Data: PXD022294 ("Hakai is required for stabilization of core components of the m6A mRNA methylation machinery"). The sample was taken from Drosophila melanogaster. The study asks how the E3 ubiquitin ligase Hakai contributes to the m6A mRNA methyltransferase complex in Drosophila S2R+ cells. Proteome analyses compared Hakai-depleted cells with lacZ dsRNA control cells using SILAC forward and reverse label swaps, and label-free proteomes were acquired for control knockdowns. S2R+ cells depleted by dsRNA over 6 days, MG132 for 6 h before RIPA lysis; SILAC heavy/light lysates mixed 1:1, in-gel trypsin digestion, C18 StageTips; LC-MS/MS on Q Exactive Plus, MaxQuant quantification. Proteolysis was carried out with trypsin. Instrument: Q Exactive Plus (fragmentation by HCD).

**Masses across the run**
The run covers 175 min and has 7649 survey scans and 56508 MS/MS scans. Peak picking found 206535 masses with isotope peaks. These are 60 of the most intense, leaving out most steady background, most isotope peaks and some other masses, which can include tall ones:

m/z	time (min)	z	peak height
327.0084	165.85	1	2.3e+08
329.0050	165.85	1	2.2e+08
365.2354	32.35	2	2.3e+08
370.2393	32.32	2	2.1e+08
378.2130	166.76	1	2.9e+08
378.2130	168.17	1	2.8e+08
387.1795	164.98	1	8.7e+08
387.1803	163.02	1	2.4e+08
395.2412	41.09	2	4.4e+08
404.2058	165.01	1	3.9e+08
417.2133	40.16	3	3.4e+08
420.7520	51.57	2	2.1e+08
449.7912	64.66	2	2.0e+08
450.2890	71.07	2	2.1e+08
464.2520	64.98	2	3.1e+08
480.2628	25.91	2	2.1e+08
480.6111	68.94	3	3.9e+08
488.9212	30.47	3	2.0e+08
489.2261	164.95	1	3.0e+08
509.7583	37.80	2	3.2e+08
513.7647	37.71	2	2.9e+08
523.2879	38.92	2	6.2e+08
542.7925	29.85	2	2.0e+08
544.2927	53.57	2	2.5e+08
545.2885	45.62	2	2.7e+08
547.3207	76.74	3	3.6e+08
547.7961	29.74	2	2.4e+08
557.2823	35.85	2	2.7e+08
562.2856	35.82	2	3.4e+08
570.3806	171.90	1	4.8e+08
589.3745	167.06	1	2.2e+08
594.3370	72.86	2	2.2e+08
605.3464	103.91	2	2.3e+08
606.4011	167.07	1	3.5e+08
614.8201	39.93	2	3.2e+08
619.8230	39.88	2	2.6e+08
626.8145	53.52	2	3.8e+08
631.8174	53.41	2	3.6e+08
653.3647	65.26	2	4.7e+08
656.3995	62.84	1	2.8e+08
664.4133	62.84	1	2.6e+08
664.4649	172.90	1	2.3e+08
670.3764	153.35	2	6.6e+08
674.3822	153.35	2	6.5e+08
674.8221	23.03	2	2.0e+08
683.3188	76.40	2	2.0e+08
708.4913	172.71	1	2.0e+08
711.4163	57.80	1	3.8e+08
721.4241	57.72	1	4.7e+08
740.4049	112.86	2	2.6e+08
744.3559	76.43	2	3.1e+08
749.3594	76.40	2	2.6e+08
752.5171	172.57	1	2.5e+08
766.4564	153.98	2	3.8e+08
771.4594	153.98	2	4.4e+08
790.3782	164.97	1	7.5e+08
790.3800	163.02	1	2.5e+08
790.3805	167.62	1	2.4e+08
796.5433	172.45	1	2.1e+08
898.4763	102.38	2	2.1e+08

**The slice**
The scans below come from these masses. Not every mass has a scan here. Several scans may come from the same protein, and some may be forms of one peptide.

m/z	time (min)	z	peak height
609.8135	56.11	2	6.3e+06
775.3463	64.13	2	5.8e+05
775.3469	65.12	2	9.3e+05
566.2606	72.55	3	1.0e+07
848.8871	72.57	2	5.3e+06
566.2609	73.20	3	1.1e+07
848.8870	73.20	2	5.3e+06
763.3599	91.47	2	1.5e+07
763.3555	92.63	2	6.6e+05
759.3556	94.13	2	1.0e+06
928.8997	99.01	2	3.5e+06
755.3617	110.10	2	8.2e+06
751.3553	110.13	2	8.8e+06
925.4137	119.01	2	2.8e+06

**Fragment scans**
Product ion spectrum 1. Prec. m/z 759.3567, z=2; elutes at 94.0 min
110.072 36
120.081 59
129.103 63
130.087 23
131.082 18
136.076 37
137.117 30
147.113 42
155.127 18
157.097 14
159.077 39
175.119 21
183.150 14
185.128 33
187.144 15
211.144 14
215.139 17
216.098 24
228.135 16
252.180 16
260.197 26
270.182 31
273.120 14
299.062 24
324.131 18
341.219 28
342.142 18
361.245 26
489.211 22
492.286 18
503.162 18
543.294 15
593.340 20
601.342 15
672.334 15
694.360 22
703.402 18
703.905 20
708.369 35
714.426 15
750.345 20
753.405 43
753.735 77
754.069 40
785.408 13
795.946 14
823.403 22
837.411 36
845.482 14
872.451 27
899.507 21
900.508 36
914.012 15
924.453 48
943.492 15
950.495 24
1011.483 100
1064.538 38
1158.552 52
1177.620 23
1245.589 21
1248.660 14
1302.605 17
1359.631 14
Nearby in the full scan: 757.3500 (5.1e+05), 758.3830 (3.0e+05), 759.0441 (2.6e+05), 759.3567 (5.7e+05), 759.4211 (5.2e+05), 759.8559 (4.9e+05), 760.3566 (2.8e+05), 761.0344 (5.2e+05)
Sequences that fit:
#1 TGGGSFSTEWM(ox)TLK	0.95
From: Replication protein A 70 kDa DNA-binding subunit (RPA1, Q24492)
Fragment matches: immonium F 120.08, y1-H2O 129.10, y1-NH3 130.09, a2 131.08, y1 147.11, b2 159.08, b3 216.10, y2 260.20, b4 273.12, b5-H2O 342.14, y3 361.25, b6-H2O 489.21, y5 694.36, precursor-H2O^2 750.35, y6 823.40, y7 924.45, y8 1011.48, y9 1158.55, y10 1245.59, y11 1302.61, y12 1359.63

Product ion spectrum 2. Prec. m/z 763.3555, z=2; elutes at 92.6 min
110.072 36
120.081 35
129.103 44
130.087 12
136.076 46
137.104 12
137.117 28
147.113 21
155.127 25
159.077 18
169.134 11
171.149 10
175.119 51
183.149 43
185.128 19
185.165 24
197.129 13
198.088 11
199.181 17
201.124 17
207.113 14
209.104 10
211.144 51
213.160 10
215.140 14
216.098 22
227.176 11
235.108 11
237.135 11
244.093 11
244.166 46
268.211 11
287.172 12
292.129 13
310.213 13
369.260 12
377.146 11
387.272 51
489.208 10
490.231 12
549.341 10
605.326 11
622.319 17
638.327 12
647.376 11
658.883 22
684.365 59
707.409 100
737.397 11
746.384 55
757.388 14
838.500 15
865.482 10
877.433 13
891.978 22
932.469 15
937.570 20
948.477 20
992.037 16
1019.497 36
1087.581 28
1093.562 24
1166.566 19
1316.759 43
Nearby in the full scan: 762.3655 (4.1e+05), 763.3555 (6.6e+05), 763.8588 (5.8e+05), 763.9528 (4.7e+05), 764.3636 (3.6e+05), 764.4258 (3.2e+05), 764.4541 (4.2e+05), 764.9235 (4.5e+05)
Compared with scan 1, the neutral mass is about 8.00 Da heavier. Shared peaks include that scan's b2 and b3. Shifted by that mass: scan 1's y7 to 932.47, y8 to 1019.50, y9 to 1166.57.
Sequences that fit:
#1 TGGGSFSTEWM(ox)TLK(+8)	0.80
#2 TGGGSFSTEW(ox)MTLK(+8)	0.10
These differ only in where the modification sits.
From: Replication protein A 70 kDa DNA-binding subunit (RPA1, Q24492)
Fragment matches for the first candidate: immonium F 120.08, y1-H2O 137.12, y1 155.13, b2 159.08, b3-H2O 198.09, b3 216.10, y2 268.21, y3 369.26, b6-H2O 489.21, y5-H2O 684.37, y7 932.47, y8 1019.50, y9 1166.57

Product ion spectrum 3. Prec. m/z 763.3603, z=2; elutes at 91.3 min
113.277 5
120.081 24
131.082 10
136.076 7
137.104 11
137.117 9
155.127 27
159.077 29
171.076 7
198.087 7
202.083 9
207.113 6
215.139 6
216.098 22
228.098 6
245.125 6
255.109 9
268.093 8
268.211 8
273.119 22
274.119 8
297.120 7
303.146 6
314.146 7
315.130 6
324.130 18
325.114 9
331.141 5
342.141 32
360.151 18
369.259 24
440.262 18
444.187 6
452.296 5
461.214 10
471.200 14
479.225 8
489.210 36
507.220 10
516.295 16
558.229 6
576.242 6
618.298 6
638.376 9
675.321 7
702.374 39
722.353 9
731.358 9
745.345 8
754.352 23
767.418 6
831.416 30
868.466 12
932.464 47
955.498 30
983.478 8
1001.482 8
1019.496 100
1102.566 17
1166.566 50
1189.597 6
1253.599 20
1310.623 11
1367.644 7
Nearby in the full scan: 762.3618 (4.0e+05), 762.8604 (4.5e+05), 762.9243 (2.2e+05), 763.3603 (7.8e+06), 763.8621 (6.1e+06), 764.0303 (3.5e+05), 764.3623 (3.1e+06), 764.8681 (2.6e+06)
Against scan 1, this peptide measures about 8.01 Da heavier. The peaks in common include scan 1's b2, b3 and b4. Shifted by that mass: that scan's y2 to 268.21, y3 to 369.26, y5 to 702.37, y6 to 831.42, y7 to 932.46.
Sequences that fit:
#1 TGGGSFSTEWM(ox)TLK(+8)	0.98
From: Replication protein A 70 kDa DNA-binding subunit (RPA1, Q24492)
Fragment matches: immonium F 120.08, a2 131.08, y1-H2O 137.12, y1 155.13, b2 159.08, b3-H2O 198.09, internal GGS 202.08, internal TL 215.14, b3 216.10, a4 245.13, b4-H2O 255.11, y2 268.21, b4 273.12, b5-H2O 342.14, b5 360.15, y3 369.26, y4-CH4SO 452.30, a6 479.23, b6-H2O 489.21, b6 507.22, y4 516.30, b7-H2O 576.24, y10-H2O^2 618.30, y5-CH4SO 638.38, y12-H2O^2 675.32, y5 702.37, precursor-CH4SO^2 731.36, precursor-H2O^2 754.35, y6-CH4SO 767.42, y6 831.42, y7-CH4SO 868.47, y7 932.46, y8-CH4SO 955.50, y8-H2O 1001.48, y8 1019.50, y9-CH4SO 1102.57, y9 1166.57, y10-CH4SO 1189.60, y10 1253.60, y11 1310.62, y12 1367.64

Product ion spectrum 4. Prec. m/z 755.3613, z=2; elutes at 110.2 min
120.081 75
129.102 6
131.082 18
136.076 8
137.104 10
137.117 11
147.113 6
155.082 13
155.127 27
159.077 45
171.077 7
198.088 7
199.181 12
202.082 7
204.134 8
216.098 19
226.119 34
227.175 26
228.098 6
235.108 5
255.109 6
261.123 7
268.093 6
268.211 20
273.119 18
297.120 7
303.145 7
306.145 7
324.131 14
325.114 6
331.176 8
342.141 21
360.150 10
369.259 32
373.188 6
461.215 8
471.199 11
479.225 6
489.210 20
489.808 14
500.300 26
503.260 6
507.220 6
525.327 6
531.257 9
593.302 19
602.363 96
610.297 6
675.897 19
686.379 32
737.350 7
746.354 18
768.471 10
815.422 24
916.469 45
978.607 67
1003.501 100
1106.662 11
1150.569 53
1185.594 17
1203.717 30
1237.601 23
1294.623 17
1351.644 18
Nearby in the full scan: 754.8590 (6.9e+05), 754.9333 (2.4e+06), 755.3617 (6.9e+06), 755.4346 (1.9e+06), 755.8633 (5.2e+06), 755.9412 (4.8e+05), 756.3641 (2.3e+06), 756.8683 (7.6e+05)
Compared with scan 3, this peptide measures about 16.00 Da lighter. The peaks in common include scan 3's b2, b3, b4, b5, b6, y1, y2 and y3. Shifted by that mass: that scan's y4 to 500.30, y5 to 686.38, y6 to 815.42, y7 to 916.47, y8 to 1003.50.
Sequences that fit:
#1 TGGGSFSTEWMTLK(+8)	0.99
From: Replication protein A 70 kDa DNA-binding subunit (RPA1, Q24492)
Fragment matches: immonium F 120.08, a2 131.08, y1-H2O 137.12, y1 155.13, b2 159.08, b3-H2O 198.09, internal GGS 202.08, b3 216.10, internal SF 235.11, b4-H2O 255.11, y2 268.21, b4 273.12, b5-H2O 342.14, b5 360.15, y3 369.26, a6 479.23, b6-H2O 489.21, y4 500.30, b6 507.22, y10-H2O^2 610.30, y5 686.38, precursor-H2O^2 746.35, y6 815.42, y7 916.47, y8 1003.50, y9 1150.57, y10 1237.60, y11 1294.62, y12 1351.64

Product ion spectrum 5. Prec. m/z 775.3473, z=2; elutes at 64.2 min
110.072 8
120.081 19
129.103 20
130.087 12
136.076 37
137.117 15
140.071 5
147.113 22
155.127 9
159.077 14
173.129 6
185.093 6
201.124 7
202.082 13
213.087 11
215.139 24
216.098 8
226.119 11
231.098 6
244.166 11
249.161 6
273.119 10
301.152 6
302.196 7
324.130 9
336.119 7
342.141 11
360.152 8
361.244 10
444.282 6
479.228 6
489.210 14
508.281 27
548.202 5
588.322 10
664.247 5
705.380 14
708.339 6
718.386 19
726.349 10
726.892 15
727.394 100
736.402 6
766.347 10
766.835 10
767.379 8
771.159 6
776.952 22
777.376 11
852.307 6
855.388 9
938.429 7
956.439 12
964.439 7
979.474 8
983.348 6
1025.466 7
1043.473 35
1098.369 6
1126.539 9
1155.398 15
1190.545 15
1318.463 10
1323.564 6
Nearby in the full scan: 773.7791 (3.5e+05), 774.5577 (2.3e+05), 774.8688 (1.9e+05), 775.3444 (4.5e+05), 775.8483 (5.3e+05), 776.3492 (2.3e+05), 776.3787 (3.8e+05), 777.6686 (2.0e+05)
Relative to scan 1, the neutral mass is about 31.98 Da heavier. Recurring here: scan 1's b2, b3, b4, y1 and y3. Shifted by that mass: scan 1's y5 to 726.35, y6 to 855.39, y7 to 956.44, y8 to 1043.47, y9 to 1190.55.
Sequences that fit:
#1 TGGGSFSTEW(diox)M(ox)TLK	0.90
From: Replication protein A 70 kDa DNA-binding subunit (RPA1, Q24492)
Fragment matches: immonium F 120.08, y1-H2O 129.10, y1-NH3 130.09, y1 147.11, b2 159.08, internal GGS 202.08, b3 216.10, b4 273.12, b5-H2O 342.14, b5 360.15, y3 361.24, y4-CH4SO 444.28, b6-H2O 489.21, y4 508.28, y5-H2O 708.34, y5 726.35, precursor-H2O^2 766.35, precursor-NH3^2 766.84, y6 855.39, y7-H2O 938.43, y7 956.44, y8-CH4SO 979.47, y8-H2O 1025.47, y8 1043.47, y9-CH4SO 1126.54, y9 1190.55

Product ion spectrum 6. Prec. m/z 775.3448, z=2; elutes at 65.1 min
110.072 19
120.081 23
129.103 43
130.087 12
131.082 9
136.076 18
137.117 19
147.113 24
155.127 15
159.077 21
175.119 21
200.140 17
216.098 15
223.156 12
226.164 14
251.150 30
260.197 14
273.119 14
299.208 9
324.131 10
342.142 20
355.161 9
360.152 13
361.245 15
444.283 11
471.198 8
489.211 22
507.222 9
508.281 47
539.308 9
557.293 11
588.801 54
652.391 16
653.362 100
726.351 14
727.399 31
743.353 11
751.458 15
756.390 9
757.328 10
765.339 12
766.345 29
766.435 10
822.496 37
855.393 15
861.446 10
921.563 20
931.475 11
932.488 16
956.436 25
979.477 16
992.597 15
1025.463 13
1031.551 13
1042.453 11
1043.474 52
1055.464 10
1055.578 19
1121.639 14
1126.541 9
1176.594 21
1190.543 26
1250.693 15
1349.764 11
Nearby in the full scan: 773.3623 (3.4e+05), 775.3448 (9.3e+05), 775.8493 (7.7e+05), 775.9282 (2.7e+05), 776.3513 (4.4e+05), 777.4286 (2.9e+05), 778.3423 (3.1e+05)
Same precursor as scan 5. The peaks in common include that scan's y1, y3, y4, y5, y6, y7, y8 and y9.
Sequences that fit:
#1 TGGGSFSTEW(diox)M(ox)TLK	0.90
From: Replication protein A 70 kDa DNA-binding subunit (RPA1, Q24492)
Fragment matches: immonium F 120.08, y1-H2O 129.10, y1-NH3 130.09, a2 131.08, y1 147.11, b2 159.08, b3 216.10, y2 260.20, b4 273.12, b5-H2O 342.14, b5 360.15, y3 361.25, y4-CH4SO 444.28, b6-H2O 489.21, b6 507.22, y4 508.28, y5 726.35, precursor-CH4SO^2 743.35, precursor-H2O^2 766.35, y6 855.39, y7 956.44, y8-CH4SO 979.48, y8-H2O 1025.46, y8 1043.47, y9-CH4SO 1126.54, y9 1190.54

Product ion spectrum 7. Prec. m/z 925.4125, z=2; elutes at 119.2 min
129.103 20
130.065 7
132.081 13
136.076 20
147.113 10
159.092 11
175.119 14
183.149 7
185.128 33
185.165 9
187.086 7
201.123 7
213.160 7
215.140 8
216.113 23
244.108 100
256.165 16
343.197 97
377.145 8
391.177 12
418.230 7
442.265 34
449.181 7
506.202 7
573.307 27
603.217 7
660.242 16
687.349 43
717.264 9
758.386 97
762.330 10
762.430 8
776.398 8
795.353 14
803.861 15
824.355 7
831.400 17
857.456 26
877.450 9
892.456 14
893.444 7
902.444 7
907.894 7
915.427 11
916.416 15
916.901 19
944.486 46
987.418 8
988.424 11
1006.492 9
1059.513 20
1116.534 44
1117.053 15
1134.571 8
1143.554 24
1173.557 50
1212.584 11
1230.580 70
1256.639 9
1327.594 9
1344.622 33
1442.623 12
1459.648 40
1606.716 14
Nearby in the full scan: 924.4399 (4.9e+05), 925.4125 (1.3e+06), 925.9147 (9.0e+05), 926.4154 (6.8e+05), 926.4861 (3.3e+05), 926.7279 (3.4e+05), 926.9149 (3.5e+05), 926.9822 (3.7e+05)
Sequences that fit:
#1 GWFDNGGGDSVANMVSAR(+10)	0.99
From: Replication protein A 70 kDa DNA-binding subunit (RPA1, Q24492)
Fragment matches: immonium W 159.09, y1 185.13, a2 216.11, b2 244.11, y2 256.17, y3 343.20, internal FDN 377.15, b3 391.18, y4 442.27, internal WFD 449.18, b4 506.20, y5 573.31, b5-NH3 603.22, b6-NH3 660.24, y6 687.35, b7-NH3 717.26, y7 758.39, y16-NH3^2 795.35, y16^2 803.86, y8 857.46, precursor-H2O^2 916.42, precursor-NH3^2 916.90, y9 944.49, y10 1059.51, y11 1116.53, y12 1173.56, y13 1230.58, y14-NH3 1327.59, y14 1344.62, y15-NH3 1442.62, y15 1459.65, y16 1606.72

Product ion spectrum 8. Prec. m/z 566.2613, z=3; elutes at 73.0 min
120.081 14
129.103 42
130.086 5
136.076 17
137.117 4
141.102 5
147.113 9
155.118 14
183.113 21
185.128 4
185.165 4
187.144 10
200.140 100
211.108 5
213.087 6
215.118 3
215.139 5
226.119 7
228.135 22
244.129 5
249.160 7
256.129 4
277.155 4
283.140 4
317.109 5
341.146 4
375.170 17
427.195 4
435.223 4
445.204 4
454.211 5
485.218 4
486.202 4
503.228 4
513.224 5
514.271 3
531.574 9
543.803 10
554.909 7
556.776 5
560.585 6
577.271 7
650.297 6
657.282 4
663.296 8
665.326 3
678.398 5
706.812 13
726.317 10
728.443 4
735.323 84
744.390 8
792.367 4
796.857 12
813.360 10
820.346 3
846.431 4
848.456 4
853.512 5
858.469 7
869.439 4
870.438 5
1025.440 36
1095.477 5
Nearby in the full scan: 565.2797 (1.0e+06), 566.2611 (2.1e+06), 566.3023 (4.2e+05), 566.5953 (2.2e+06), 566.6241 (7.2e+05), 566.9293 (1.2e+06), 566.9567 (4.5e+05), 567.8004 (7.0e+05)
Sequences that fit:
#1 NLGSGDKPDYFQC(nem)K	0.99
From: Replication protein A 70 kDa DNA-binding subunit (RPA1, Q24492)
Fragment matches: immonium F 120.08, y1-H2O 129.10, y1-NH3 130.09, immonium Y 136.08, y1 147.11, a2 200.14, b2-NH3 211.11, internal PD 213.09, b2 228.14, internal DK 244.13, internal GSGD 317.11, y2 375.17, y3-H2O 485.22, y3-NH3 486.20, y3 503.23, y7^2 513.22, precursor-NH3^3 560.59, y8^2 577.27, y4 650.30, y10^2 663.30, y11^2 706.81, y12-H2O^2 726.32, y12^2 735.32, y5 813.36, y7 1025.44

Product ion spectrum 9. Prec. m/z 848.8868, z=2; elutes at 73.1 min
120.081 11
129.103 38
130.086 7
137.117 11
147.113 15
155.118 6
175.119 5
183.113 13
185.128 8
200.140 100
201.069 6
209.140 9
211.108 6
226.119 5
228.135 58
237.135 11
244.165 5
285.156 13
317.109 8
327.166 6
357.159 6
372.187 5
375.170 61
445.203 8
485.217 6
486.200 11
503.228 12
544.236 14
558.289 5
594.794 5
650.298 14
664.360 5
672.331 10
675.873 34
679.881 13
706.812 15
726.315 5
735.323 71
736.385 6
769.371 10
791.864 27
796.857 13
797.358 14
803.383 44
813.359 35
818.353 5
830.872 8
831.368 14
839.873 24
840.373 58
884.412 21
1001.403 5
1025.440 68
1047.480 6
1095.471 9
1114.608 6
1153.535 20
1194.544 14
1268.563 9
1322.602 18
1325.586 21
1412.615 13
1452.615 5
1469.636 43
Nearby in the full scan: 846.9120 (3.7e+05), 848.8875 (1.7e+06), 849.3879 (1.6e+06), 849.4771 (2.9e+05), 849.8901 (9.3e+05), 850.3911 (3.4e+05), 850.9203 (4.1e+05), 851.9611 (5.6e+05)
Same neutral mass as scan 8, in a different charge state and at about the same time. Shared peaks include that scan's y1, y2, y3, y4, y5, y7, y11^2 and y12^2.
Sequences that fit:
#1 NLGSGDKPDYFQC(nem)K	0.99
From: Replication protein A 70 kDa DNA-binding subunit (RPA1, Q24492)
Fragment matches: immonium F 120.08, y1-H2O 129.10, y1-NH3 130.09, y1 147.11, a2 200.14, b2-NH3 211.11, b2 228.14, b3 285.16, internal GSGD 317.11, y2-H2O 357.16, b4 372.19, y2 375.17, y3-H2O 485.22, y3-NH3 486.20, y3 503.23, b6 544.24, y4 650.30, b7 672.33, y11^2 706.81, y12-H2O^2 726.32, y12^2 735.32, y13^2 791.86, y5 813.36, precursor-H2O^2 839.87, precursor-NH3^2 840.37, b9 884.41, y7 1025.44, b10 1047.48, y8 1153.54, b11 1194.54, y9 1268.56, b12 1322.60, y10 1325.59, y11 1412.62, y12-NH3 1452.62, y12 1469.64

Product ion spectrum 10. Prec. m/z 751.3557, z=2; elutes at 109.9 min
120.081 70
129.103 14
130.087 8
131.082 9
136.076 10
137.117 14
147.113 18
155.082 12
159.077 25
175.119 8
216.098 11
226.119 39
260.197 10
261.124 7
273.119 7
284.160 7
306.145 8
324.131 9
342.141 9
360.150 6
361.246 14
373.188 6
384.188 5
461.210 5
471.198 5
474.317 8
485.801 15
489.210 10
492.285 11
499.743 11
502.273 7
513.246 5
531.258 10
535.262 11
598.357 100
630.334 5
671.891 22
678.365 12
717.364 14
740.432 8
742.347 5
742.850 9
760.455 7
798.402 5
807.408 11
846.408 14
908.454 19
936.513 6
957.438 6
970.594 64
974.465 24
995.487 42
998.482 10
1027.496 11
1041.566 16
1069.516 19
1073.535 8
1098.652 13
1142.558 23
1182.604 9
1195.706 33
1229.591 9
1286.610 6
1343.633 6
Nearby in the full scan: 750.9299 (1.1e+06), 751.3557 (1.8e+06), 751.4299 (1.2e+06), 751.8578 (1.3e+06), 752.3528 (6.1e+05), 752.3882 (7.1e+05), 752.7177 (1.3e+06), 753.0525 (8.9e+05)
Against scan 4, this peptide measures about 8.01 Da lighter. Recurring here: scan 4's b2, b3, b4 and b5. Moved by the same mass: that scan's y1 to 147.11, y2 to 260.20, y3 to 361.25, y4 to 492.29, y5 to 678.37.
Sequences that fit:
#1 TGGGSFSTEWMTLK	0.99
From: Replication protein A 70 kDa DNA-binding subunit (RPA1, Q24492)
Fragment matches: immonium F 120.08, y1-H2O 129.10, y1-NH3 130.09, a2 131.08, y1 147.11, b2 159.08, b3 216.10, y2 260.20, b4 273.12, b5-H2O 342.14, b5 360.15, y3 361.25, b6-H2O 489.21, y4 492.29, y5 678.37, precursor-H2O^2 742.35, y6 807.41, y7 908.45, y8 995.49, y9 1142.56, y10 1229.59, y11 1286.61, y12 1343.63

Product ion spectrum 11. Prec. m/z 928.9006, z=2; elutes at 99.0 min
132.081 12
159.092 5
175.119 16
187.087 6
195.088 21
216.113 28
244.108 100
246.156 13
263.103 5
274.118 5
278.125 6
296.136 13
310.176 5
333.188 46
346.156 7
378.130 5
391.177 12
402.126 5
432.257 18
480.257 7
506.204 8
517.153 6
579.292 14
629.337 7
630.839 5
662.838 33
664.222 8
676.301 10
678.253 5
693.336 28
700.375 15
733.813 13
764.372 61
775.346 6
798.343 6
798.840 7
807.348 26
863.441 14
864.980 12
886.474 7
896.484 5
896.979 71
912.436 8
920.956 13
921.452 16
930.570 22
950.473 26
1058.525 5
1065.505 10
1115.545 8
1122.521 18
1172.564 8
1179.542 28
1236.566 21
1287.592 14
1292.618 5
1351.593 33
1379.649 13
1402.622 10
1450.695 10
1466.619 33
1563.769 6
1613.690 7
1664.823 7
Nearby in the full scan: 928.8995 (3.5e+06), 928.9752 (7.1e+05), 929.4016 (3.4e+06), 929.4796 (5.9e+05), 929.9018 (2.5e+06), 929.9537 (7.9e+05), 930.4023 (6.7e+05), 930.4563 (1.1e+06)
Compared with scan 7, the neutral mass is about 6.98 Da heavier. Recurring here: that scan's b2, b3 and b4. Shifted by that mass, divided by the ion's charge: that scan's y14 to 1351.59, y15 to 1466.62, y16 to 1613.69, y16^2 to 807.35.
Sequences that fit:
#1 GWFDN(deam)GGGDSVANM(ox)VSAR	0.99
From: Replication protein A 70 kDa DNA-binding subunit (RPA1, Q24492)
Fragment matches: immonium W 159.09, y1 175.12, a2 216.11, b2 244.11, y2 246.16, internal FD 263.10, y3 333.19, internal FDN(deam) 378.13, b3 391.18, y4 432.26, b4 506.20, y5 579.29, y6-CH4SO 629.34, y14^2 676.30, b6 678.25, y6 693.34, y7-CH4SO 700.38, y15^2 733.81, y7 764.37, y16-CH4SO^2 775.35, y16-H2O^2 798.34, y16-NH3^2 798.84, y16^2 807.35, y8 863.44, y9-CH4SO 886.47, y9 950.47, y11-CH4SO 1058.53, y10 1065.51, y12-CH4SO 1115.55, y11 1122.52, y13-CH4SO 1172.56, y12 1179.54, y13 1236.57, y14-CH4SO 1287.59, y14 1351.59, y15-CH4SO 1402.62, y15 1466.62, y16 1613.69

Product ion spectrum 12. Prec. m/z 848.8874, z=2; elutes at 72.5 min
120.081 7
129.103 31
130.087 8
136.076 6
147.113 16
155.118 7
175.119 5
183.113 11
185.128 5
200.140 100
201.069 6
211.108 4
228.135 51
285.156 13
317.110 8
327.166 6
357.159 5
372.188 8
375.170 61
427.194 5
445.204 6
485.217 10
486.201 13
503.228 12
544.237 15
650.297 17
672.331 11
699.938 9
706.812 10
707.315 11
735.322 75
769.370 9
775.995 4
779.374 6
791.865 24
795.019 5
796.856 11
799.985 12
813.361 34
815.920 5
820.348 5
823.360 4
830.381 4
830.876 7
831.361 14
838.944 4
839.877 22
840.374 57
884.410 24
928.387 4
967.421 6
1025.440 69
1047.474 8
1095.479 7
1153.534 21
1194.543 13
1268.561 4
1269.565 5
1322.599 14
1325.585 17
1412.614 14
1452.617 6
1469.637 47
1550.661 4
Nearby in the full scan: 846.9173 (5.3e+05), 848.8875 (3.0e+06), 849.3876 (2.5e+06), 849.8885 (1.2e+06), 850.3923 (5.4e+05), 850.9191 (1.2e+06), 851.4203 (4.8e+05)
Same precursor as scan 9. Recurring here: scan 9's y8, y9, y10, y11, y11^2, y12, y12^2 and y13^2.
Sequences that fit:
#1 NLGSGDKPDYFQC(nem)K	0.99
From: Replication protein A 70 kDa DNA-binding subunit (RPA1, Q24492)
Fragment matches: immonium F 120.08, y1-H2O 129.10, y1-NH3 130.09, immonium Y 136.08, y1 147.11, a2 200.14, b2-NH3 211.11, b2 228.14, b3 285.16, internal GSGD 317.11, y2-H2O 357.16, b4 372.19, y2 375.17, y3-H2O 485.22, y3-NH3 486.20, y3 503.23, b6 544.24, y4 650.30, b7 672.33, y11^2 706.81, y11^2 isotope 707.32, y12^2 735.32, y13^2 791.87, y5 813.36, precursor-H2O^2 839.88, precursor-NH3^2 840.37, b9 884.41, y6 928.39, y7 1025.44, b10 1047.47, y8 1153.53, b11 1194.54, y9 1268.56, y9 isotope 1269.57, b12 1322.60, y10 1325.59, y11 1412.61, y12-NH3 1452.62, y12 1469.64, b13 1550.66

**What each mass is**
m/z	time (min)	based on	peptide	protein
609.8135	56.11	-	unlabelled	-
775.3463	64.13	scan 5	TGGGSFSTEW(diox)M(ox)TLK	RPA1
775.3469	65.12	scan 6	TGGGSFSTEW(diox)M(ox)TLK	RPA1
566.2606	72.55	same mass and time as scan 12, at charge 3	NLGSGDKPDYFQC(nem)K	RPA1
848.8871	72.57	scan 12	NLGSGDKPDYFQC(nem)K	RPA1
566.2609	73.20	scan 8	NLGSGDKPDYFQC(nem)K	RPA1
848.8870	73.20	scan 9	NLGSGDKPDYFQC(nem)K	RPA1
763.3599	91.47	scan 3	TGGGSFSTEWM(ox)TLK(+8)	RPA1
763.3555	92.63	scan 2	TGGGSFSTEWM(ox)TLK(+8) (site uncertain)	RPA1
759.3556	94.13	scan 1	TGGGSFSTEWM(ox)TLK	RPA1
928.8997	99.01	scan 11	GWFDN(deam)GGGDSVANM(ox)VSAR	RPA1
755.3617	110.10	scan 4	TGGGSFSTEWMTLK(+8)	RPA1
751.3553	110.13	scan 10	TGGGSFSTEWMTLK	RPA1
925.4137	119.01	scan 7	GWFDNGGGDSVANMVSAR(+10)	RPA1

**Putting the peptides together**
- Scans 1, 2, 3, 4, 5, 6, 7, 8, 9, 10, 11 and 12: 3 peptides of Replication protein A 70 kDa DNA-binding subunit (RPA1, Q24492). These scans cover residues 398-429 and 435-448 of its 603 residues.